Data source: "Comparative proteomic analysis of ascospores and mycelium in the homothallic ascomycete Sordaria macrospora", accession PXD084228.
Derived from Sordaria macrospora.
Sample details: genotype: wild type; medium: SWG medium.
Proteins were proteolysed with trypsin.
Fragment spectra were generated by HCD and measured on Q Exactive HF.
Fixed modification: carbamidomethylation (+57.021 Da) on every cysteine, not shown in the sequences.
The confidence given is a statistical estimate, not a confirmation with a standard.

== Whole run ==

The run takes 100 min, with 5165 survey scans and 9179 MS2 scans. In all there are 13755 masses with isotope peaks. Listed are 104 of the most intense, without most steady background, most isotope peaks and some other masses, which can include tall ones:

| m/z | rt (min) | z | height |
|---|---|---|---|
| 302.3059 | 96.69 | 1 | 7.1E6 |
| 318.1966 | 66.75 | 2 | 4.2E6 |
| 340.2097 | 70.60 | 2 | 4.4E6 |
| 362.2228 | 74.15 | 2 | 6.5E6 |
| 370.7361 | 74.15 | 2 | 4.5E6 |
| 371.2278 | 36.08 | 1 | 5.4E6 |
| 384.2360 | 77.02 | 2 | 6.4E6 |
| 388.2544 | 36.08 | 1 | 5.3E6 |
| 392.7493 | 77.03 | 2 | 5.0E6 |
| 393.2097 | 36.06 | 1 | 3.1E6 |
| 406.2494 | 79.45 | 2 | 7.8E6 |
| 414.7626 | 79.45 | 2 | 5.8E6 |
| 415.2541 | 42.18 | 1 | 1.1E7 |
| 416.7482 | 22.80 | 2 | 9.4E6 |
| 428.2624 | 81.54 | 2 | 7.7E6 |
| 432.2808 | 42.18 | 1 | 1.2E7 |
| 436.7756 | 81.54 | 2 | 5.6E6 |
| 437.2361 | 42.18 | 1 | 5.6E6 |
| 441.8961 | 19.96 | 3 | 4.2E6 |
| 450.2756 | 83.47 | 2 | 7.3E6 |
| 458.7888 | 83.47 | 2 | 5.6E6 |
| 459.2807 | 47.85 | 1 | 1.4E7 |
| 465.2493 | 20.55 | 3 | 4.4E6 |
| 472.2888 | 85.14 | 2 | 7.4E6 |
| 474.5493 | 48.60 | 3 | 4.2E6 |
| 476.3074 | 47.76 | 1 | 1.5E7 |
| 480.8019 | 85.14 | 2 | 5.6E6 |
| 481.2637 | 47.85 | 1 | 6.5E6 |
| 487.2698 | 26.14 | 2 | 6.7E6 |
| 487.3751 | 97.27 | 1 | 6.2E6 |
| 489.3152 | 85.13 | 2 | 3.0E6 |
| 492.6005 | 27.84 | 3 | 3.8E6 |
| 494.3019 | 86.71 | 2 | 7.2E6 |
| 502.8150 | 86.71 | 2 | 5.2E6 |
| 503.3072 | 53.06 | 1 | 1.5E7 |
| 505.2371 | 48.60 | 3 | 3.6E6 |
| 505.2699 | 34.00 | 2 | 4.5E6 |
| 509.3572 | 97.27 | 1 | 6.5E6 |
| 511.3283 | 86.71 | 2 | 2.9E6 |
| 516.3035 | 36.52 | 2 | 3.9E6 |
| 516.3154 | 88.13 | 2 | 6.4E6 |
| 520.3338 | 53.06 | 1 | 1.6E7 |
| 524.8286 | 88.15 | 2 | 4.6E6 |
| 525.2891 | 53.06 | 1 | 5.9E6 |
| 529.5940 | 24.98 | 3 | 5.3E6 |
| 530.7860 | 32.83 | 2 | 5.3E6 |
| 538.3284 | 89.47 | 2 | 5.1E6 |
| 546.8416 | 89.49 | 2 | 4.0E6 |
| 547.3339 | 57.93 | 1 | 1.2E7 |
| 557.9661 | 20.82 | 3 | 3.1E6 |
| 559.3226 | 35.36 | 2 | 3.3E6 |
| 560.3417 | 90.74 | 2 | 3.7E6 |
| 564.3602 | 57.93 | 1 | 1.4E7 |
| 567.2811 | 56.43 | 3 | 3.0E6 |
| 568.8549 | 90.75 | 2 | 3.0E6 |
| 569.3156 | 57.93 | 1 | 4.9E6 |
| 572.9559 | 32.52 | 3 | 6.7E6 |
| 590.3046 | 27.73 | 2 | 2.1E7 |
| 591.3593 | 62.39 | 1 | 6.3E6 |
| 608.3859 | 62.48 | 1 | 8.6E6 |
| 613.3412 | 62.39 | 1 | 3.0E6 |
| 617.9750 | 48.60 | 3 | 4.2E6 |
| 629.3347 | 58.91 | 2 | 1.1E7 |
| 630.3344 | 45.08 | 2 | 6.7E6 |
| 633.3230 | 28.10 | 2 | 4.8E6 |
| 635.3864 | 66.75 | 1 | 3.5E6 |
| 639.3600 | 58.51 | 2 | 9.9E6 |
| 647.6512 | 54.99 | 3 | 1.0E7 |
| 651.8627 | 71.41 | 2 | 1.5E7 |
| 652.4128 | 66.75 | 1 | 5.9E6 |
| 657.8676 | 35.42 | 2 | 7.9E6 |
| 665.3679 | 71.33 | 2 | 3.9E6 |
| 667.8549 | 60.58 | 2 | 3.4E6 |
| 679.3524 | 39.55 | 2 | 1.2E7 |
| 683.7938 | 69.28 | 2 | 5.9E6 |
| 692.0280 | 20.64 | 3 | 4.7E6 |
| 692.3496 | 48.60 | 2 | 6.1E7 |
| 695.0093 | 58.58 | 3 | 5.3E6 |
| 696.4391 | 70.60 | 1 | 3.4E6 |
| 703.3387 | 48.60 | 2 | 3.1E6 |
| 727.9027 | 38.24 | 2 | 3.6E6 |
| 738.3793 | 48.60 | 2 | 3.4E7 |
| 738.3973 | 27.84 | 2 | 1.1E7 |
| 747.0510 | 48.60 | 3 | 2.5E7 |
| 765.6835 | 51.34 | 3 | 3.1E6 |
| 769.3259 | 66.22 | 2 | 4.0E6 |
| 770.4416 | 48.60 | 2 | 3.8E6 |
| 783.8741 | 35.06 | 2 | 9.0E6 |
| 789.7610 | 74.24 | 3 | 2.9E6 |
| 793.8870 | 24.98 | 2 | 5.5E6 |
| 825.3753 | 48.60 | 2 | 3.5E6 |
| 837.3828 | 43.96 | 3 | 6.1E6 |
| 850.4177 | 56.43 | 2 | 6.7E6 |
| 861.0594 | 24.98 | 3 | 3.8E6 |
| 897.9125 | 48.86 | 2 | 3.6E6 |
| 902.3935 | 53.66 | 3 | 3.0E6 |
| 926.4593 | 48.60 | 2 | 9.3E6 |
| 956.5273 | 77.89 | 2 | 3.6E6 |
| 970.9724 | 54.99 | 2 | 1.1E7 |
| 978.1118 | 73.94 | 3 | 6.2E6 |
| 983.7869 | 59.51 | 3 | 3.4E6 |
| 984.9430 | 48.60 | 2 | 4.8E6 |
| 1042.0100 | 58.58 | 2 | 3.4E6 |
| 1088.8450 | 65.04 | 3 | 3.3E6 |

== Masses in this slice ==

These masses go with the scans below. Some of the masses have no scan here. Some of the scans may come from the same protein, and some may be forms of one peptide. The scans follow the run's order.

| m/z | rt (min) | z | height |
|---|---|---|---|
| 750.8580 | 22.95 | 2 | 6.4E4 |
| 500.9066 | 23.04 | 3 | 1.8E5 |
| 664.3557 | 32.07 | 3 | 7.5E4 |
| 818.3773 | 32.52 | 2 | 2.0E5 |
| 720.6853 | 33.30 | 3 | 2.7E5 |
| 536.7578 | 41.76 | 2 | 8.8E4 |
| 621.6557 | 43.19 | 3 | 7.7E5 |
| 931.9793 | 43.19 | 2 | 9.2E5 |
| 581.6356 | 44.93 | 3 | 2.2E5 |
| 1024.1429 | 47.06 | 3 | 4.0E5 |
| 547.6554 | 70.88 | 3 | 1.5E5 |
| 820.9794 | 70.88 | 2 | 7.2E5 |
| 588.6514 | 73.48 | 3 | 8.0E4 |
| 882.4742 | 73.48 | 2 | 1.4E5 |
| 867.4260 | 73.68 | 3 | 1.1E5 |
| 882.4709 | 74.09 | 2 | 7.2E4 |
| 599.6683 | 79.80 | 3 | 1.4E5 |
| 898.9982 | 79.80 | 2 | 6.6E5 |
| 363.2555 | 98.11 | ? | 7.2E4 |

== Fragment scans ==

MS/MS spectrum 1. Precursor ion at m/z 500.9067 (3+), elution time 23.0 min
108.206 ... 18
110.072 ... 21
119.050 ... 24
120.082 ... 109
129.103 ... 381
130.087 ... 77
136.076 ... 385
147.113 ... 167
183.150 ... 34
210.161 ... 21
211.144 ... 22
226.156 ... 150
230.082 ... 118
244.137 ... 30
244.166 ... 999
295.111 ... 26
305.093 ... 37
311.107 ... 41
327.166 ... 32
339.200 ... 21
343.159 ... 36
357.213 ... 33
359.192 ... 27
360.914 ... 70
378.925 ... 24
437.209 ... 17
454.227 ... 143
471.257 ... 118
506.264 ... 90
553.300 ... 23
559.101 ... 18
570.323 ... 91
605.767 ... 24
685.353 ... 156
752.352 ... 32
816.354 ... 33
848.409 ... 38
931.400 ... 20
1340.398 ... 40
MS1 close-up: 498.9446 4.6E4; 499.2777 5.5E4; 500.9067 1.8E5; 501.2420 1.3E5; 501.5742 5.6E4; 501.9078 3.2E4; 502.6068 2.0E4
Peaks accounted for:
244.166,y2+
136.076,imm(Y)
129.103,y1-H2O+
147.113,y1+
685.353,b6+
226.156,y2-H2O+
454.227,b4-NH3+
471.257,b4+
120.082,imm(F)
570.323,b5+
506.264,y4+
130.087,y1-NH3+
311.107,int. YM(+15.99)
848.409,b7+
343.159,int. VEN
357.213,b3+
816.354,y6+
359.192,y3+
295.111,int. M(+15.99)F
553.300,b5-NH3+
211.144,b2-NH3+
339.200,b3-H2O+
210.161,b2-H2O+
931.400,y7+
Proposed peptide: KVENVDYM(+15.99)FDPK
Est. probability: 99%
Lower-ranked matches: none

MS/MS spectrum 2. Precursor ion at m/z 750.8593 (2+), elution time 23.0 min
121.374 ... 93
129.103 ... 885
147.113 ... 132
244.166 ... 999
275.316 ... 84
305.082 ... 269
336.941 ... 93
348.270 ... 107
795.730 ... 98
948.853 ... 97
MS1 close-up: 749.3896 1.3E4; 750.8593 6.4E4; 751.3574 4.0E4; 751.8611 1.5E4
Peaks accounted for:
244.166,y2+
129.103,y1-H2O+
147.113,y1+
Proposed peptide: KVENVDYM(+15.99)FDPK
Est. probability: 60%
Lower-ranked matches: another sequence or form (prob. 40%)

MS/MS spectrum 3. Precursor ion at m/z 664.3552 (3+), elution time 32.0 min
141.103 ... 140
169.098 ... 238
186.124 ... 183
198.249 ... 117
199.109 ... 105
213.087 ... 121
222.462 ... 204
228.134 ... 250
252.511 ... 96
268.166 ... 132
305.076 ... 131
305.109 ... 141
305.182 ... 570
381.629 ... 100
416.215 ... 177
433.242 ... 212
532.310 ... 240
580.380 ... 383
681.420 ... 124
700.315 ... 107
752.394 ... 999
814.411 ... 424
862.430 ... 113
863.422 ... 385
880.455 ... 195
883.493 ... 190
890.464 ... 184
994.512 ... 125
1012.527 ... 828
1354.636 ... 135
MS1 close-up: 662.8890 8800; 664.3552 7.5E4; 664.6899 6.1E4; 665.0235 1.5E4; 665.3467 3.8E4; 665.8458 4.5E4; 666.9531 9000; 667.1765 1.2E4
Peaks accounted for:
752.394,y7+
1012.527,b10+
305.182,y3+
863.422,y8-NH3+
580.380,b6+
228.134,int. VQ
532.310,y5+
169.098,int. PA
433.242,y4+
880.455,y8+
883.493,b9+
186.124,y2-H2O+
416.215,y4-NH3+
141.103,int. PA-CO
268.166,int. PAV
994.512,b10-H2O+
681.420,b7+
862.430,y8-H2O+
Proposed peptide: KALPAVTSDEVQGYVQTGK
Est. probability: 99%
Lower-ranked matches: none

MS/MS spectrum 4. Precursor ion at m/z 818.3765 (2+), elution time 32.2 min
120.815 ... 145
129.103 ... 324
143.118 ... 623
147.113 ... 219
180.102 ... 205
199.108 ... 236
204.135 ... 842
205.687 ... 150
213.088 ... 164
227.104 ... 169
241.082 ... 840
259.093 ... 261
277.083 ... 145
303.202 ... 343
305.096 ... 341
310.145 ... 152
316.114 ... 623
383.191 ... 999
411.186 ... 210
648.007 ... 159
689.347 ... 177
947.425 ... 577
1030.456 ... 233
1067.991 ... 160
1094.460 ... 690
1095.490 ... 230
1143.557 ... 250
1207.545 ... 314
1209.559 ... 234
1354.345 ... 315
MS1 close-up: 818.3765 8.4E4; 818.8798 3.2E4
Peaks accounted for:
204.135,y2+
241.082,b2-H2O+
1094.460,y9+
316.114,b3+
947.425,y8+
303.202,y3+
129.103,y1-H2O+
1207.545,y10+
259.093,b2+
1143.557,y10-CH4SO+
147.113,y1+
411.186,b4-H2O+
689.347,y6+
277.083,int. M(+15.99)E
Proposed peptide: EEGIIM(+15.99)EEEQEVGK
Est. probability: 99%
Lower-ranked matches: none

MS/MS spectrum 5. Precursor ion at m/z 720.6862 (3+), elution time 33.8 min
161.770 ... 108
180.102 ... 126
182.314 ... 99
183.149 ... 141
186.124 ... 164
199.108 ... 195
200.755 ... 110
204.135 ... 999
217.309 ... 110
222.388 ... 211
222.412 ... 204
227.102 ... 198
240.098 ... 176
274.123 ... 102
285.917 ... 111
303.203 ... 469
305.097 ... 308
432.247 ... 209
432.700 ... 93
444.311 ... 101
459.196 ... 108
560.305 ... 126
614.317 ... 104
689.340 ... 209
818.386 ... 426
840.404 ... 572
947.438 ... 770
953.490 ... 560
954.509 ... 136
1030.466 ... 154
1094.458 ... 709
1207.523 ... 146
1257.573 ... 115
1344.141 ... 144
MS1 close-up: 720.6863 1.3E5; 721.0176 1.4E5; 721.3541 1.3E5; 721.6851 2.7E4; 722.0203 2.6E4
Against scan 4, this peptide measures about 524.30 Da heavier. Recurring here: scan 4's y2+, y3+, y6+, y8+ and y9+. Moved by the same mass: that scan's b3+ to 840.404 (b8+ here).
Peaks accounted for:
204.135,y2+
947.438,y8+
1094.458,y9+
840.404,b8+
953.490,b9+
303.203,y3+
818.386,y7+
432.247,y4+
689.340,y6+
227.102,int. PE
199.108,int. PE-CO
186.124,y2-H2O+
1030.466,y9-CH4SO+
183.149,a2+
560.305,y5+
Proposed peptide: IPEGKEEGIIM(+15.99)EEEQEVGK
Est. probability: 99%
Lower-ranked matches: none

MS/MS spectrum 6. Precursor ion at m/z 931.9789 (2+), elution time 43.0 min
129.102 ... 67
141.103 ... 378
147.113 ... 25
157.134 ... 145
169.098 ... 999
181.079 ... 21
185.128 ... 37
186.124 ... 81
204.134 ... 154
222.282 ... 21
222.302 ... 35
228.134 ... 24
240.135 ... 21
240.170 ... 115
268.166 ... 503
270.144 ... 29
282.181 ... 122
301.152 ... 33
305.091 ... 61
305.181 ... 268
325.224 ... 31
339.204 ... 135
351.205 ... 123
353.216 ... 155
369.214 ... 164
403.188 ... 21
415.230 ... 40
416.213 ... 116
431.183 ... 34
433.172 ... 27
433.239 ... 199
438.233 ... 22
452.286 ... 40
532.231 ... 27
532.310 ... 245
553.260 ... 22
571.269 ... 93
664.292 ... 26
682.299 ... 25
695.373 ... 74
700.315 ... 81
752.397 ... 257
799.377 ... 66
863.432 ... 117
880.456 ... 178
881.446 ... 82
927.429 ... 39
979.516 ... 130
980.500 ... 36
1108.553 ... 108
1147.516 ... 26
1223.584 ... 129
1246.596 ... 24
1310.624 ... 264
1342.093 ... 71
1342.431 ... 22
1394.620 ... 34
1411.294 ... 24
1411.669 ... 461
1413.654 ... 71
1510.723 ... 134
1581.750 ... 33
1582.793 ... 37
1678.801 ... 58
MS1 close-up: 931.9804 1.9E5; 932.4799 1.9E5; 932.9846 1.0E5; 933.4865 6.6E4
Compared with scan 3, the neutral mass is about 128.10 Da lighter. Recurring here: that scan's y3+, y4+, y5+, y7+ and y8+. Shifted by that mass: that scan's b6+ to 452.286 (b5+ here).
Peaks accounted for:
169.098,int. PA
268.166,int. PAV
1411.669,y13+
141.103,int. PA-CO
305.181,y3+
1310.624,y12+
752.397,y7+
532.310,y5+
433.239,y4+
880.456,y8+
369.214,int. PAVT
353.216,b4+
204.134,y2+
157.134,a2+
1510.723,y14+
979.516,y9+
1223.584,y11+
282.181,b3+
863.432,y8-NH3+
416.213,y4-NH3+
1108.553,y10+
571.269,int. PAVTSD
186.124,y2-H2O+
695.373,y6+
129.102,y1-H2O+
1678.801,y16+
415.230,y4-H2O+
452.286,b5+
185.128,b2+
1394.620,y13-NH3+
1581.750,y15+
325.224,a4+
147.113,y1+
228.134,int. VQ
Proposed peptide: ALPAVTSDEVQGYVQTGK
Est. probability: 99%
Lower-ranked matches: none

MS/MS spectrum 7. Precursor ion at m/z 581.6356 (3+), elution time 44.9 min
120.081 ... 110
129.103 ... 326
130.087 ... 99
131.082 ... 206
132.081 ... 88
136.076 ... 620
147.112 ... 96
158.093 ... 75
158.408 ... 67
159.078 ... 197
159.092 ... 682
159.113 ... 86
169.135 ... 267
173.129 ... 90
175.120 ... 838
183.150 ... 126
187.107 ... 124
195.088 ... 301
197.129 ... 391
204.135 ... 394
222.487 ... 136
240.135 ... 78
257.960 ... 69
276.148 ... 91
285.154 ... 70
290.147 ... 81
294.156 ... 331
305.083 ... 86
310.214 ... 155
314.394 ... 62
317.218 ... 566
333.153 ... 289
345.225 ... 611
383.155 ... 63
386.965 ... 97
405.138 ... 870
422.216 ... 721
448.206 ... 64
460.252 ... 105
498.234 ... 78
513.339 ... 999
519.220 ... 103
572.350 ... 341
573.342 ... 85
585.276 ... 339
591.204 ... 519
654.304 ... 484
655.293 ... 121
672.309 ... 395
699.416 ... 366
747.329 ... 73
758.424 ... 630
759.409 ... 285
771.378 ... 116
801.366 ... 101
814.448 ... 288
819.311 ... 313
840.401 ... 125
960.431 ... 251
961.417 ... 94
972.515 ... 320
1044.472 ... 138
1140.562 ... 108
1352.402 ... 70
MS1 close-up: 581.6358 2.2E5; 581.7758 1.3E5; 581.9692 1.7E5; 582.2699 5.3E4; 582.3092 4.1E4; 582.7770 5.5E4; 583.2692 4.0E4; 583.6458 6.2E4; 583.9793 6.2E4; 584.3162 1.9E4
Peaks accounted for:
513.339,y5+
422.216,b4+
159.092,imm(W)
136.076,imm(Y)
317.218,y3+
654.304,b6-H2O+
672.309,b6+
204.135,y2+
197.129,int. PV
699.416,y6+
585.276,b5+
294.156,b3+
129.103,y1-H2O+
972.515,y9+
195.088,b2+
814.448,y7+
169.135,int. PV-CO
131.082,int. SA-CO
159.078,int. SA
310.214,int. PVL
1044.472,b10+
840.401,b8-H2O+
187.107,y2-NH3+
771.378,b7+
130.087,y1-NH3+
147.112,y1+
276.148,b3-H2O+
159.113,y3++
498.234,int. DWPV
285.154,int. GVQ
Proposed peptide: HGVQYSVSADWPVLGK
Est. probability: 99%
Lower-ranked matches: none

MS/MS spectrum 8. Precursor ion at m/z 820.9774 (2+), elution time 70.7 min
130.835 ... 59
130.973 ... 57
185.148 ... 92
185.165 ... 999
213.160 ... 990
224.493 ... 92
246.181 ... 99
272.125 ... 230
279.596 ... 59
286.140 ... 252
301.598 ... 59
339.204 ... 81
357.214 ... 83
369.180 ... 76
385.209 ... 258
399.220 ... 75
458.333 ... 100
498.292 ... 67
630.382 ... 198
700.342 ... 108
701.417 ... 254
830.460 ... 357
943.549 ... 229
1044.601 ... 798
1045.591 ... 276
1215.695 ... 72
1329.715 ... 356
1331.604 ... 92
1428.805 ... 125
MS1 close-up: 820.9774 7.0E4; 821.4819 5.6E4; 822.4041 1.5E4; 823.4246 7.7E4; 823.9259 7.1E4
Peaks accounted for:
185.165,a2+
213.160,b2+
1044.601,y10+
830.460,y8+
1329.715,y13+
385.209,int. VDGI
701.417,y7+
286.140,int. DGI
272.125,int. VDG
943.549,y9+
630.382,y6+
1428.805,y14+
458.333,y4+
246.181,y2+
Proposed peptide: LVVDGITLEAGDLVVK
Est. probability: 99%
Lower-ranked matches: none

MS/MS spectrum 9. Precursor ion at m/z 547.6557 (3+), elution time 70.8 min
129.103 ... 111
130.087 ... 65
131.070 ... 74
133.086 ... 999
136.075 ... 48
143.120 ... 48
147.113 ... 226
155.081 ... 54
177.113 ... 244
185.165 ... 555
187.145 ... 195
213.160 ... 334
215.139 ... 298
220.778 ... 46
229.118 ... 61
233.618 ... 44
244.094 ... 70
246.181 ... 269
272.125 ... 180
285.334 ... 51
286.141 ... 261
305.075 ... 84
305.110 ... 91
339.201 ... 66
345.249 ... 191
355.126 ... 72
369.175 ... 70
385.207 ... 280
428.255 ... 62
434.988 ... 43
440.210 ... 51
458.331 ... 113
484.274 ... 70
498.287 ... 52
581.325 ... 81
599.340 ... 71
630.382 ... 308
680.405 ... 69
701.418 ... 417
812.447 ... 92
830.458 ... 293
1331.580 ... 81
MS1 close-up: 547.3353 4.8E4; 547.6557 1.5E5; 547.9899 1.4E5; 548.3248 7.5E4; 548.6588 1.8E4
The same neutral mass as scan 8, in a different charge state and at about the same time. Recurring here: scan 8's b2+, y2+, y4+, y6+, y7+ and y8+.
Peaks accounted for:
185.165,a2+
701.418,y7+
213.160,b2+
630.382,y6+
215.139,int. IT
830.458,y8+
385.207,int. VDGI
246.181,y2+
286.141,int. DGI
147.113,y1+
187.145,int. IT-CO
345.249,y3+
272.125,int. VDG
458.331,y4+
129.103,y1-H2O+
812.447,y8-H2O+
599.340,y12-NH3++
484.274,b5+
244.094,int. AGD
680.405,b7-H2O+
130.087,y1-NH3+
229.118,int. DL
Proposed peptide: LVVDGITLEAGDLVVK
Est. probability: 99%
Lower-ranked matches: none

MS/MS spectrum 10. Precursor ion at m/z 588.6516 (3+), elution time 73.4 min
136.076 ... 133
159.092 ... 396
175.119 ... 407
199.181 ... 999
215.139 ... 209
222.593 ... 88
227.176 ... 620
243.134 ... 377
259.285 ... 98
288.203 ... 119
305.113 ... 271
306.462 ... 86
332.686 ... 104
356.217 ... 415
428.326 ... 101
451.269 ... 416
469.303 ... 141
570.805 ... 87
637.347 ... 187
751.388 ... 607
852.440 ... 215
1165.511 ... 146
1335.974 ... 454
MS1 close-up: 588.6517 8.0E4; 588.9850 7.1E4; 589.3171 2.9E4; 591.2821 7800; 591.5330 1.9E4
Peaks accounted for:
199.181,a2+
227.176,b2+
751.388,y5+
451.269,y3+
356.217,b3+
175.119,y1+
159.092,imm(W)
243.134,int. LE
852.440,y6+
215.139,int. LE-CO
637.347,y4+
1165.511,y9-NH3+
469.303,b4+
136.076,imm(Y)
288.203,y2+
Proposed peptide: LLELIDNTTNWYIR
Est. probability: 99%
Lower-ranked matches: none

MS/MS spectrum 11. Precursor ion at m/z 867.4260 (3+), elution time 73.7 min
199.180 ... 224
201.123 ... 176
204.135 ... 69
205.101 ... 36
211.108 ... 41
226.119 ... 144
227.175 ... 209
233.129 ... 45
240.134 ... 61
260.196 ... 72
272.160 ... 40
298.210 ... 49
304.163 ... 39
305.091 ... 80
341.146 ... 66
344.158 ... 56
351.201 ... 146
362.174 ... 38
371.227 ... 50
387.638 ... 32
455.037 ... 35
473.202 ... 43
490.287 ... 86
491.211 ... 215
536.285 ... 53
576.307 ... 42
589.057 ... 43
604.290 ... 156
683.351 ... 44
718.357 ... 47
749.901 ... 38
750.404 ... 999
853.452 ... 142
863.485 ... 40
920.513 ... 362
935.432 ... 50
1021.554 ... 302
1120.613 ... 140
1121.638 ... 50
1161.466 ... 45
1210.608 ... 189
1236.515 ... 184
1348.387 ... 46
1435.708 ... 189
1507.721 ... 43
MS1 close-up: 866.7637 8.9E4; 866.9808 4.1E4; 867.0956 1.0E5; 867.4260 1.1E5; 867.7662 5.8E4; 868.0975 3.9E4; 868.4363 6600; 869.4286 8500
Peaks accounted for:
201.123,b2+
371.227,y3-H2O+
272.160,b3+
Proposed peptide: VTADPEETGIEKVFDTQM(+15.99)AMIEK via the M+2 peak
Est. probability: 25%
Lower-ranked matches: VTADPEETGIEKVFDTQMAM(+15.99)IEK via the M+2 peak (prob. 25%); another sequence or form (prob. 50%)
The peaks do not settle the modification site.

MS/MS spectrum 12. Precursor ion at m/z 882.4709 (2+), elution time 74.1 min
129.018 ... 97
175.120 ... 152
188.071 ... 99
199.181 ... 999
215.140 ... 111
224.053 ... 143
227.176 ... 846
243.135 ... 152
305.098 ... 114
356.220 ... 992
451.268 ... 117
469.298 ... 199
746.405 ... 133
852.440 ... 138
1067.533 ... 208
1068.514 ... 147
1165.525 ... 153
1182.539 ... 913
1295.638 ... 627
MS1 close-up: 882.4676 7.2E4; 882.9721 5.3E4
Same neutral mass as scan 10, at another charge. Recurring here: scan 10's b2+, b3+, b4+, y1+, y3+ and y6+.
Peaks accounted for:
199.181,a2+
356.220,b3+
227.176,b2+
1295.638,y10+
1067.533,y8+
469.298,b4+
1165.525,y9-NH3+
175.120,y1+
243.135,int. LE
852.440,y6+
451.268,y3+
215.140,int. LE-CO
Proposed peptide: LLELIDNTTNWYIR
Est. probability: 99%
Lower-ranked matches: none

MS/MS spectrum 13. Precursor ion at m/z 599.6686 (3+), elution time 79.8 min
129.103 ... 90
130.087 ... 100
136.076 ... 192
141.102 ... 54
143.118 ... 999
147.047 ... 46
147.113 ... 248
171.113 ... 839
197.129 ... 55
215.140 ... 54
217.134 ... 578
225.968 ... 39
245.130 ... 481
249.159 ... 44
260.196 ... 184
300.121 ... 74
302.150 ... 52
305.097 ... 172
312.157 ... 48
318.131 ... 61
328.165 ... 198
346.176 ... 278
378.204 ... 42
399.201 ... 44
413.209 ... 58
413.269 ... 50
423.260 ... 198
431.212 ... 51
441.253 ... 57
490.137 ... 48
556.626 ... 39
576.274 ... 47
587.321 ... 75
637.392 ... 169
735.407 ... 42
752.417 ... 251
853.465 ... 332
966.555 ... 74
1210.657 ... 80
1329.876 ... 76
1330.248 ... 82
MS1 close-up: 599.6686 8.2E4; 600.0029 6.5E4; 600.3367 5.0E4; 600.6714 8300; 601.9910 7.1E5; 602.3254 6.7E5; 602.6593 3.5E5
Peaks accounted for:
143.118,a2+
171.113,b2+
217.134,int. PF-CO
245.130,int. PF
853.465,y7+
346.176,int. PFT
752.417,y6+
147.113,y1+
328.165,int. PFT-H2O
423.260,y3+
136.076,imm(Y)
260.196,y2+
637.392,y5+
130.087,y1-NH3+
129.103,y1-H2O+
1210.657,y10+
587.321,b6+
966.555,y8+
300.121,int. TDT-H2O
318.131,int. TDT
197.129,int. LT-H2O
215.140,int. LT
431.212,int. LTDT
378.204,int. TIY
Proposed peptide: GLAPFTPFLTDTIYLK
Est. probability: 99%
Lower-ranked matches: none

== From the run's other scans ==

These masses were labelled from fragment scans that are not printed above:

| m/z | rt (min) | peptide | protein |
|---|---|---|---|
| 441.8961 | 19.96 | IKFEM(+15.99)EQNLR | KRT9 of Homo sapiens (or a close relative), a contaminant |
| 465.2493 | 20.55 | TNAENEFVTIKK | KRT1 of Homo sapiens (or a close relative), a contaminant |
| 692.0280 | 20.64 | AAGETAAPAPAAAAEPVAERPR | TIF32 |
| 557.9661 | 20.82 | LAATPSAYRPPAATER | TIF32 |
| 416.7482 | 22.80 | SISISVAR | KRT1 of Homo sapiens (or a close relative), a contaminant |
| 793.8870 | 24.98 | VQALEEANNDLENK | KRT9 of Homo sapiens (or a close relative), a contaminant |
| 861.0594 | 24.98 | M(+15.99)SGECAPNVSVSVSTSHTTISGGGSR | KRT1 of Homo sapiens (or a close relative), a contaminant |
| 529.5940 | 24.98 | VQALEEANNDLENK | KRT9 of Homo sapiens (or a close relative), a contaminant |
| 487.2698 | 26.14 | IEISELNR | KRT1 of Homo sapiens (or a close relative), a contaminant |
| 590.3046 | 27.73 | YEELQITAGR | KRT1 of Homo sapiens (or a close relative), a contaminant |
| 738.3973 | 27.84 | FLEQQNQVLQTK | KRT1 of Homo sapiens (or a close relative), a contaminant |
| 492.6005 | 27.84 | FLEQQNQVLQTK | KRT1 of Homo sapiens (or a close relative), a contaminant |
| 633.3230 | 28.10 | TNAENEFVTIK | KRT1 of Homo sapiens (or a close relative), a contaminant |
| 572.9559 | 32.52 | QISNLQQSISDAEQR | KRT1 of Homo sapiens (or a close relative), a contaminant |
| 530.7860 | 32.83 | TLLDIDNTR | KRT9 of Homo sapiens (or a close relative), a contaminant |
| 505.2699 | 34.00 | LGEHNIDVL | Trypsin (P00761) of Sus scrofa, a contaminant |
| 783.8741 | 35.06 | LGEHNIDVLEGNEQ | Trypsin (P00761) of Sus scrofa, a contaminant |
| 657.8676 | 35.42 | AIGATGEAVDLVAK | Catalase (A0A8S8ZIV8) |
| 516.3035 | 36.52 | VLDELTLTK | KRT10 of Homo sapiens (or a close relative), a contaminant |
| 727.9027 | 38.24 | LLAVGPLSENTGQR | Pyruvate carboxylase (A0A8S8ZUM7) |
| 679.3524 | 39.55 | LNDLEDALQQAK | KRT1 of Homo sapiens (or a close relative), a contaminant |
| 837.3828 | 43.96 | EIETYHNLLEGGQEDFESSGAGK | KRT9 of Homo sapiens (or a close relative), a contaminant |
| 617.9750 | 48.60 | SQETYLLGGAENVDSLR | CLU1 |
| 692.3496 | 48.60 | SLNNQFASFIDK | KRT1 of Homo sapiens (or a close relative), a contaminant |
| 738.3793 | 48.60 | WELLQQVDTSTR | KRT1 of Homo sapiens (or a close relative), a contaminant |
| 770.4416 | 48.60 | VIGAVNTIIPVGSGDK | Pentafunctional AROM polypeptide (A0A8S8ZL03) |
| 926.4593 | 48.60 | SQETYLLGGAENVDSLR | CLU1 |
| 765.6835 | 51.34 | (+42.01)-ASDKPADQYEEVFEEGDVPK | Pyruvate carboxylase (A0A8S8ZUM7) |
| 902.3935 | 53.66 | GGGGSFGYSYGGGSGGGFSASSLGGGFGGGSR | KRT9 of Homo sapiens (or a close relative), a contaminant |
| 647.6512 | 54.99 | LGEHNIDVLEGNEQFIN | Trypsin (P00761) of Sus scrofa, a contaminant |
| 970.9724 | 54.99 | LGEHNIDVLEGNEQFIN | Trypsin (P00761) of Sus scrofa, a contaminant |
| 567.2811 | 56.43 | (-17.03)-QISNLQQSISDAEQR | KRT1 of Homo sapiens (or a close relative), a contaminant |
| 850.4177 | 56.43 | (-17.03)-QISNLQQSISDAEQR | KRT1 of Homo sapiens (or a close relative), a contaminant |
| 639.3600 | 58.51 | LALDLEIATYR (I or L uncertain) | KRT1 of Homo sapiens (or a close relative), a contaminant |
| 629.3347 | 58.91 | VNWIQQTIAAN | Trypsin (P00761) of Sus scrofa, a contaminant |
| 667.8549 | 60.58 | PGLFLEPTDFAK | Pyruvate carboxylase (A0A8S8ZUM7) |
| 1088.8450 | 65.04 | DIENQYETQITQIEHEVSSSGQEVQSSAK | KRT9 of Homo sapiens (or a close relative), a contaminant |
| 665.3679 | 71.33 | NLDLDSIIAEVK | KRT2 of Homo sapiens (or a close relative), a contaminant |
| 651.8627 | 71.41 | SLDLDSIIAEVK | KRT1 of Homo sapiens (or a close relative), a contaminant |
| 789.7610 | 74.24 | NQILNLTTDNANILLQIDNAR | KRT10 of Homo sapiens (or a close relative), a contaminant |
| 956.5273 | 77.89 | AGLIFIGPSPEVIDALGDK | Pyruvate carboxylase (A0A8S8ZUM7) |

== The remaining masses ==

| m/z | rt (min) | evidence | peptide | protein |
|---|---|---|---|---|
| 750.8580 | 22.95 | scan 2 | KVENVDYM(+15.99)FDPK (uncertain) | Isoleucine--tRNA ligase, cytoplasmic (A0A8S8ZH26), if the peptide is right |
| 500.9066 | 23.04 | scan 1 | KVENVDYM(+15.99)FDPK | Isoleucine--tRNA ligase, cytoplasmic (A0A8S8ZH26) |
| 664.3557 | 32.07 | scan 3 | KALPAVTSDEVQGYVQTGK | Isoleucine--tRNA ligase, cytoplasmic (A0A8S8ZH26) |
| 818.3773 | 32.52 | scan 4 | EEGIIM(+15.99)EEEQEVGK | Isoleucine--tRNA ligase, cytoplasmic (A0A8S8ZH26) |
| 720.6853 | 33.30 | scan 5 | IPEGKEEGIIM(+15.99)EEEQEVGK | Isoleucine--tRNA ligase, cytoplasmic (A0A8S8ZH26) |
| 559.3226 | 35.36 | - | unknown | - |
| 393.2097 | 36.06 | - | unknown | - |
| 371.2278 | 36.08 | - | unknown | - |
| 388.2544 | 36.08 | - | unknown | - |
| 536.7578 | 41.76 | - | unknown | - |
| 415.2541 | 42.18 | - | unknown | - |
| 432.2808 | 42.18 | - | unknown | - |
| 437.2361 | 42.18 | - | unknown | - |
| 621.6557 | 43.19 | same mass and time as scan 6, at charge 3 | ALPAVTSDEVQGYVQTGK | Isoleucine--tRNA ligase, cytoplasmic (A0A8S8ZH26) |
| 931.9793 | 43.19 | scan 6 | ALPAVTSDEVQGYVQTGK | Isoleucine--tRNA ligase, cytoplasmic (A0A8S8ZH26) |
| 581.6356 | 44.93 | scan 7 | HGVQYSVSADWPVLGK | Isoleucine--tRNA ligase, cytoplasmic (A0A8S8ZH26) |
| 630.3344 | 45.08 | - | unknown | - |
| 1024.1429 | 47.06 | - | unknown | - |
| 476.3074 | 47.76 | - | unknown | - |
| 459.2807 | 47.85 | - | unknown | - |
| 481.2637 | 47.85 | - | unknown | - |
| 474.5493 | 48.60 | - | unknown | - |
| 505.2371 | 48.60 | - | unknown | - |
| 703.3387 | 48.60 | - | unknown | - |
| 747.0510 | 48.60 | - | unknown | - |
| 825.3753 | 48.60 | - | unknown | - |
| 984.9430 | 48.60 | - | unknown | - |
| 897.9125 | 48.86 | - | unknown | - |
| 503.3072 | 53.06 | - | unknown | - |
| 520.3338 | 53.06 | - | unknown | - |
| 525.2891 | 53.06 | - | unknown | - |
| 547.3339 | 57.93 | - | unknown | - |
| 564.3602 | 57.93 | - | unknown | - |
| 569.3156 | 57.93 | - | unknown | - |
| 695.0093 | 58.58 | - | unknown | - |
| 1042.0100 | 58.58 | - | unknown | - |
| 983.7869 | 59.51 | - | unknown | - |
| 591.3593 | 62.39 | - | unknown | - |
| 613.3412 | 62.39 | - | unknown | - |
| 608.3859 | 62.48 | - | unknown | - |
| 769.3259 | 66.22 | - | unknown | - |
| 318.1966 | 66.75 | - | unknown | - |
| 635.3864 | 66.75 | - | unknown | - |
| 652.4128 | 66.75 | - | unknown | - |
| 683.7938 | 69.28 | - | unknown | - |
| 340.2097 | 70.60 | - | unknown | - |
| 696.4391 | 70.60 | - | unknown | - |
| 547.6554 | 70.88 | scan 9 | LVVDGITLEAGDLVVK | Isoleucine--tRNA ligase, cytoplasmic (A0A8S8ZH26) |
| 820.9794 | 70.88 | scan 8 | LVVDGITLEAGDLVVK | Isoleucine--tRNA ligase, cytoplasmic (A0A8S8ZH26) |
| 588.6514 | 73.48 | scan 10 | LLELIDNTTNWYIR | Isoleucine--tRNA ligase, cytoplasmic (A0A8S8ZH26) |
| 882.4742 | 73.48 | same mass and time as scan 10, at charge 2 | LLELIDNTTNWYIR | Isoleucine--tRNA ligase, cytoplasmic (A0A8S8ZH26) |
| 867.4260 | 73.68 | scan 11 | VTADPEETGIEKVFDTQM(+15.99)AMIEK via the M+2 peak (only a guess) | Isoleucine--tRNA ligase, cytoplasmic (A0A8S8ZH26), if the peptide is right |
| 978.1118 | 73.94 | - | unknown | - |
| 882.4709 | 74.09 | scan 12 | LLELIDNTTNWYIR | Isoleucine--tRNA ligase, cytoplasmic (A0A8S8ZH26) |
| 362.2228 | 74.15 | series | likely a PEG-type polymer or detergent, in a series 44.026 Da apart in neutral mass | - |
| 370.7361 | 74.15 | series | likely a PEG-type polymer or detergent, in a series 44.026 Da apart in neutral mass | - |
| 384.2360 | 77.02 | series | likely a PEG-type polymer or detergent, in a series 44.026 Da apart in neutral mass | - |
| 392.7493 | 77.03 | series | likely a PEG-type polymer or detergent, in a series 44.026 Da apart in neutral mass | - |
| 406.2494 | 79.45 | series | likely a PEG-type polymer or detergent, in a series 44.026 Da apart in neutral mass | - |
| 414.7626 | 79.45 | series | likely a PEG-type polymer or detergent, in a series 44.026 Da apart in neutral mass | - |
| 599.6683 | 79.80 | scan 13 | GLAPFTPFLTDTIYLK | Isoleucine--tRNA ligase, cytoplasmic (A0A8S8ZH26) |
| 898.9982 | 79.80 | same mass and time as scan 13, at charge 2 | GLAPFTPFLTDTIYLK | Isoleucine--tRNA ligase, cytoplasmic (A0A8S8ZH26) |
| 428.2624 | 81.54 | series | likely a PEG-type polymer or detergent, in a series 44.026 Da apart in neutral mass | - |
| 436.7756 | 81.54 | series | likely a PEG-type polymer or detergent, in a series 44.026 Da apart in neutral mass | - |
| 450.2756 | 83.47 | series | likely a PEG-type polymer or detergent, in a series 44.026 Da apart in neutral mass | - |
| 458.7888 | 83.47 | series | likely a PEG-type polymer or detergent, in a series 44.026 Da apart in neutral mass | - |
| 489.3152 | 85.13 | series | likely a PEG-type polymer or detergent, in a series 44.026 Da apart in neutral mass | - |
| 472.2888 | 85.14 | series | likely a PEG-type polymer or detergent, in a series 44.026 Da apart in neutral mass | - |
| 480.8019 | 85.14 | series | likely a PEG-type polymer or detergent, in a series 44.026 Da apart in neutral mass | - |
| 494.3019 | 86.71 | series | likely a PEG-type polymer or detergent, in a series 44.026 Da apart in neutral mass | - |
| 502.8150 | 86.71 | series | likely a PEG-type polymer or detergent, in a series 44.026 Da apart in neutral mass | - |
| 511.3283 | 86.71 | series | likely a PEG-type polymer or detergent, in a series 44.026 Da apart in neutral mass | - |
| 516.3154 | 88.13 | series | likely a PEG-type polymer or detergent, in a series 44.026 Da apart in neutral mass | - |
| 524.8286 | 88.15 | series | likely a PEG-type polymer or detergent, in a series 44.026 Da apart in neutral mass | - |
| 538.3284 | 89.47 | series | likely a PEG-type polymer or detergent, in a series 44.026 Da apart in neutral mass | - |
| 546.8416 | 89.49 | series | likely a PEG-type polymer or detergent, in a series 44.026 Da apart in neutral mass | - |
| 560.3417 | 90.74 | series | likely a PEG-type polymer or detergent, in a series 44.026 Da apart in neutral mass | - |
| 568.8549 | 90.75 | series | likely a PEG-type polymer or detergent, in a series 44.026 Da apart in neutral mass | - |
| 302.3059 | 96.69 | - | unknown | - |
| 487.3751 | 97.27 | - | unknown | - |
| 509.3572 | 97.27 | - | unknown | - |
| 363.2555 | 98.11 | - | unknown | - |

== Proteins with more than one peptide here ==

- Scans 1, 3, 4, 5, 6, 7, 8, 9, 10, 12 and 13: 9 peptides of Isoleucine--tRNA ligase, cytoplasmic (SMACR_07812, A0A8S8ZH26). These scans cover residues 670-681, 721-734, 766-781, 885-900, 911-945 and 1051-1069 of its 1079 residues. Scans 2 and 11 may belong here too.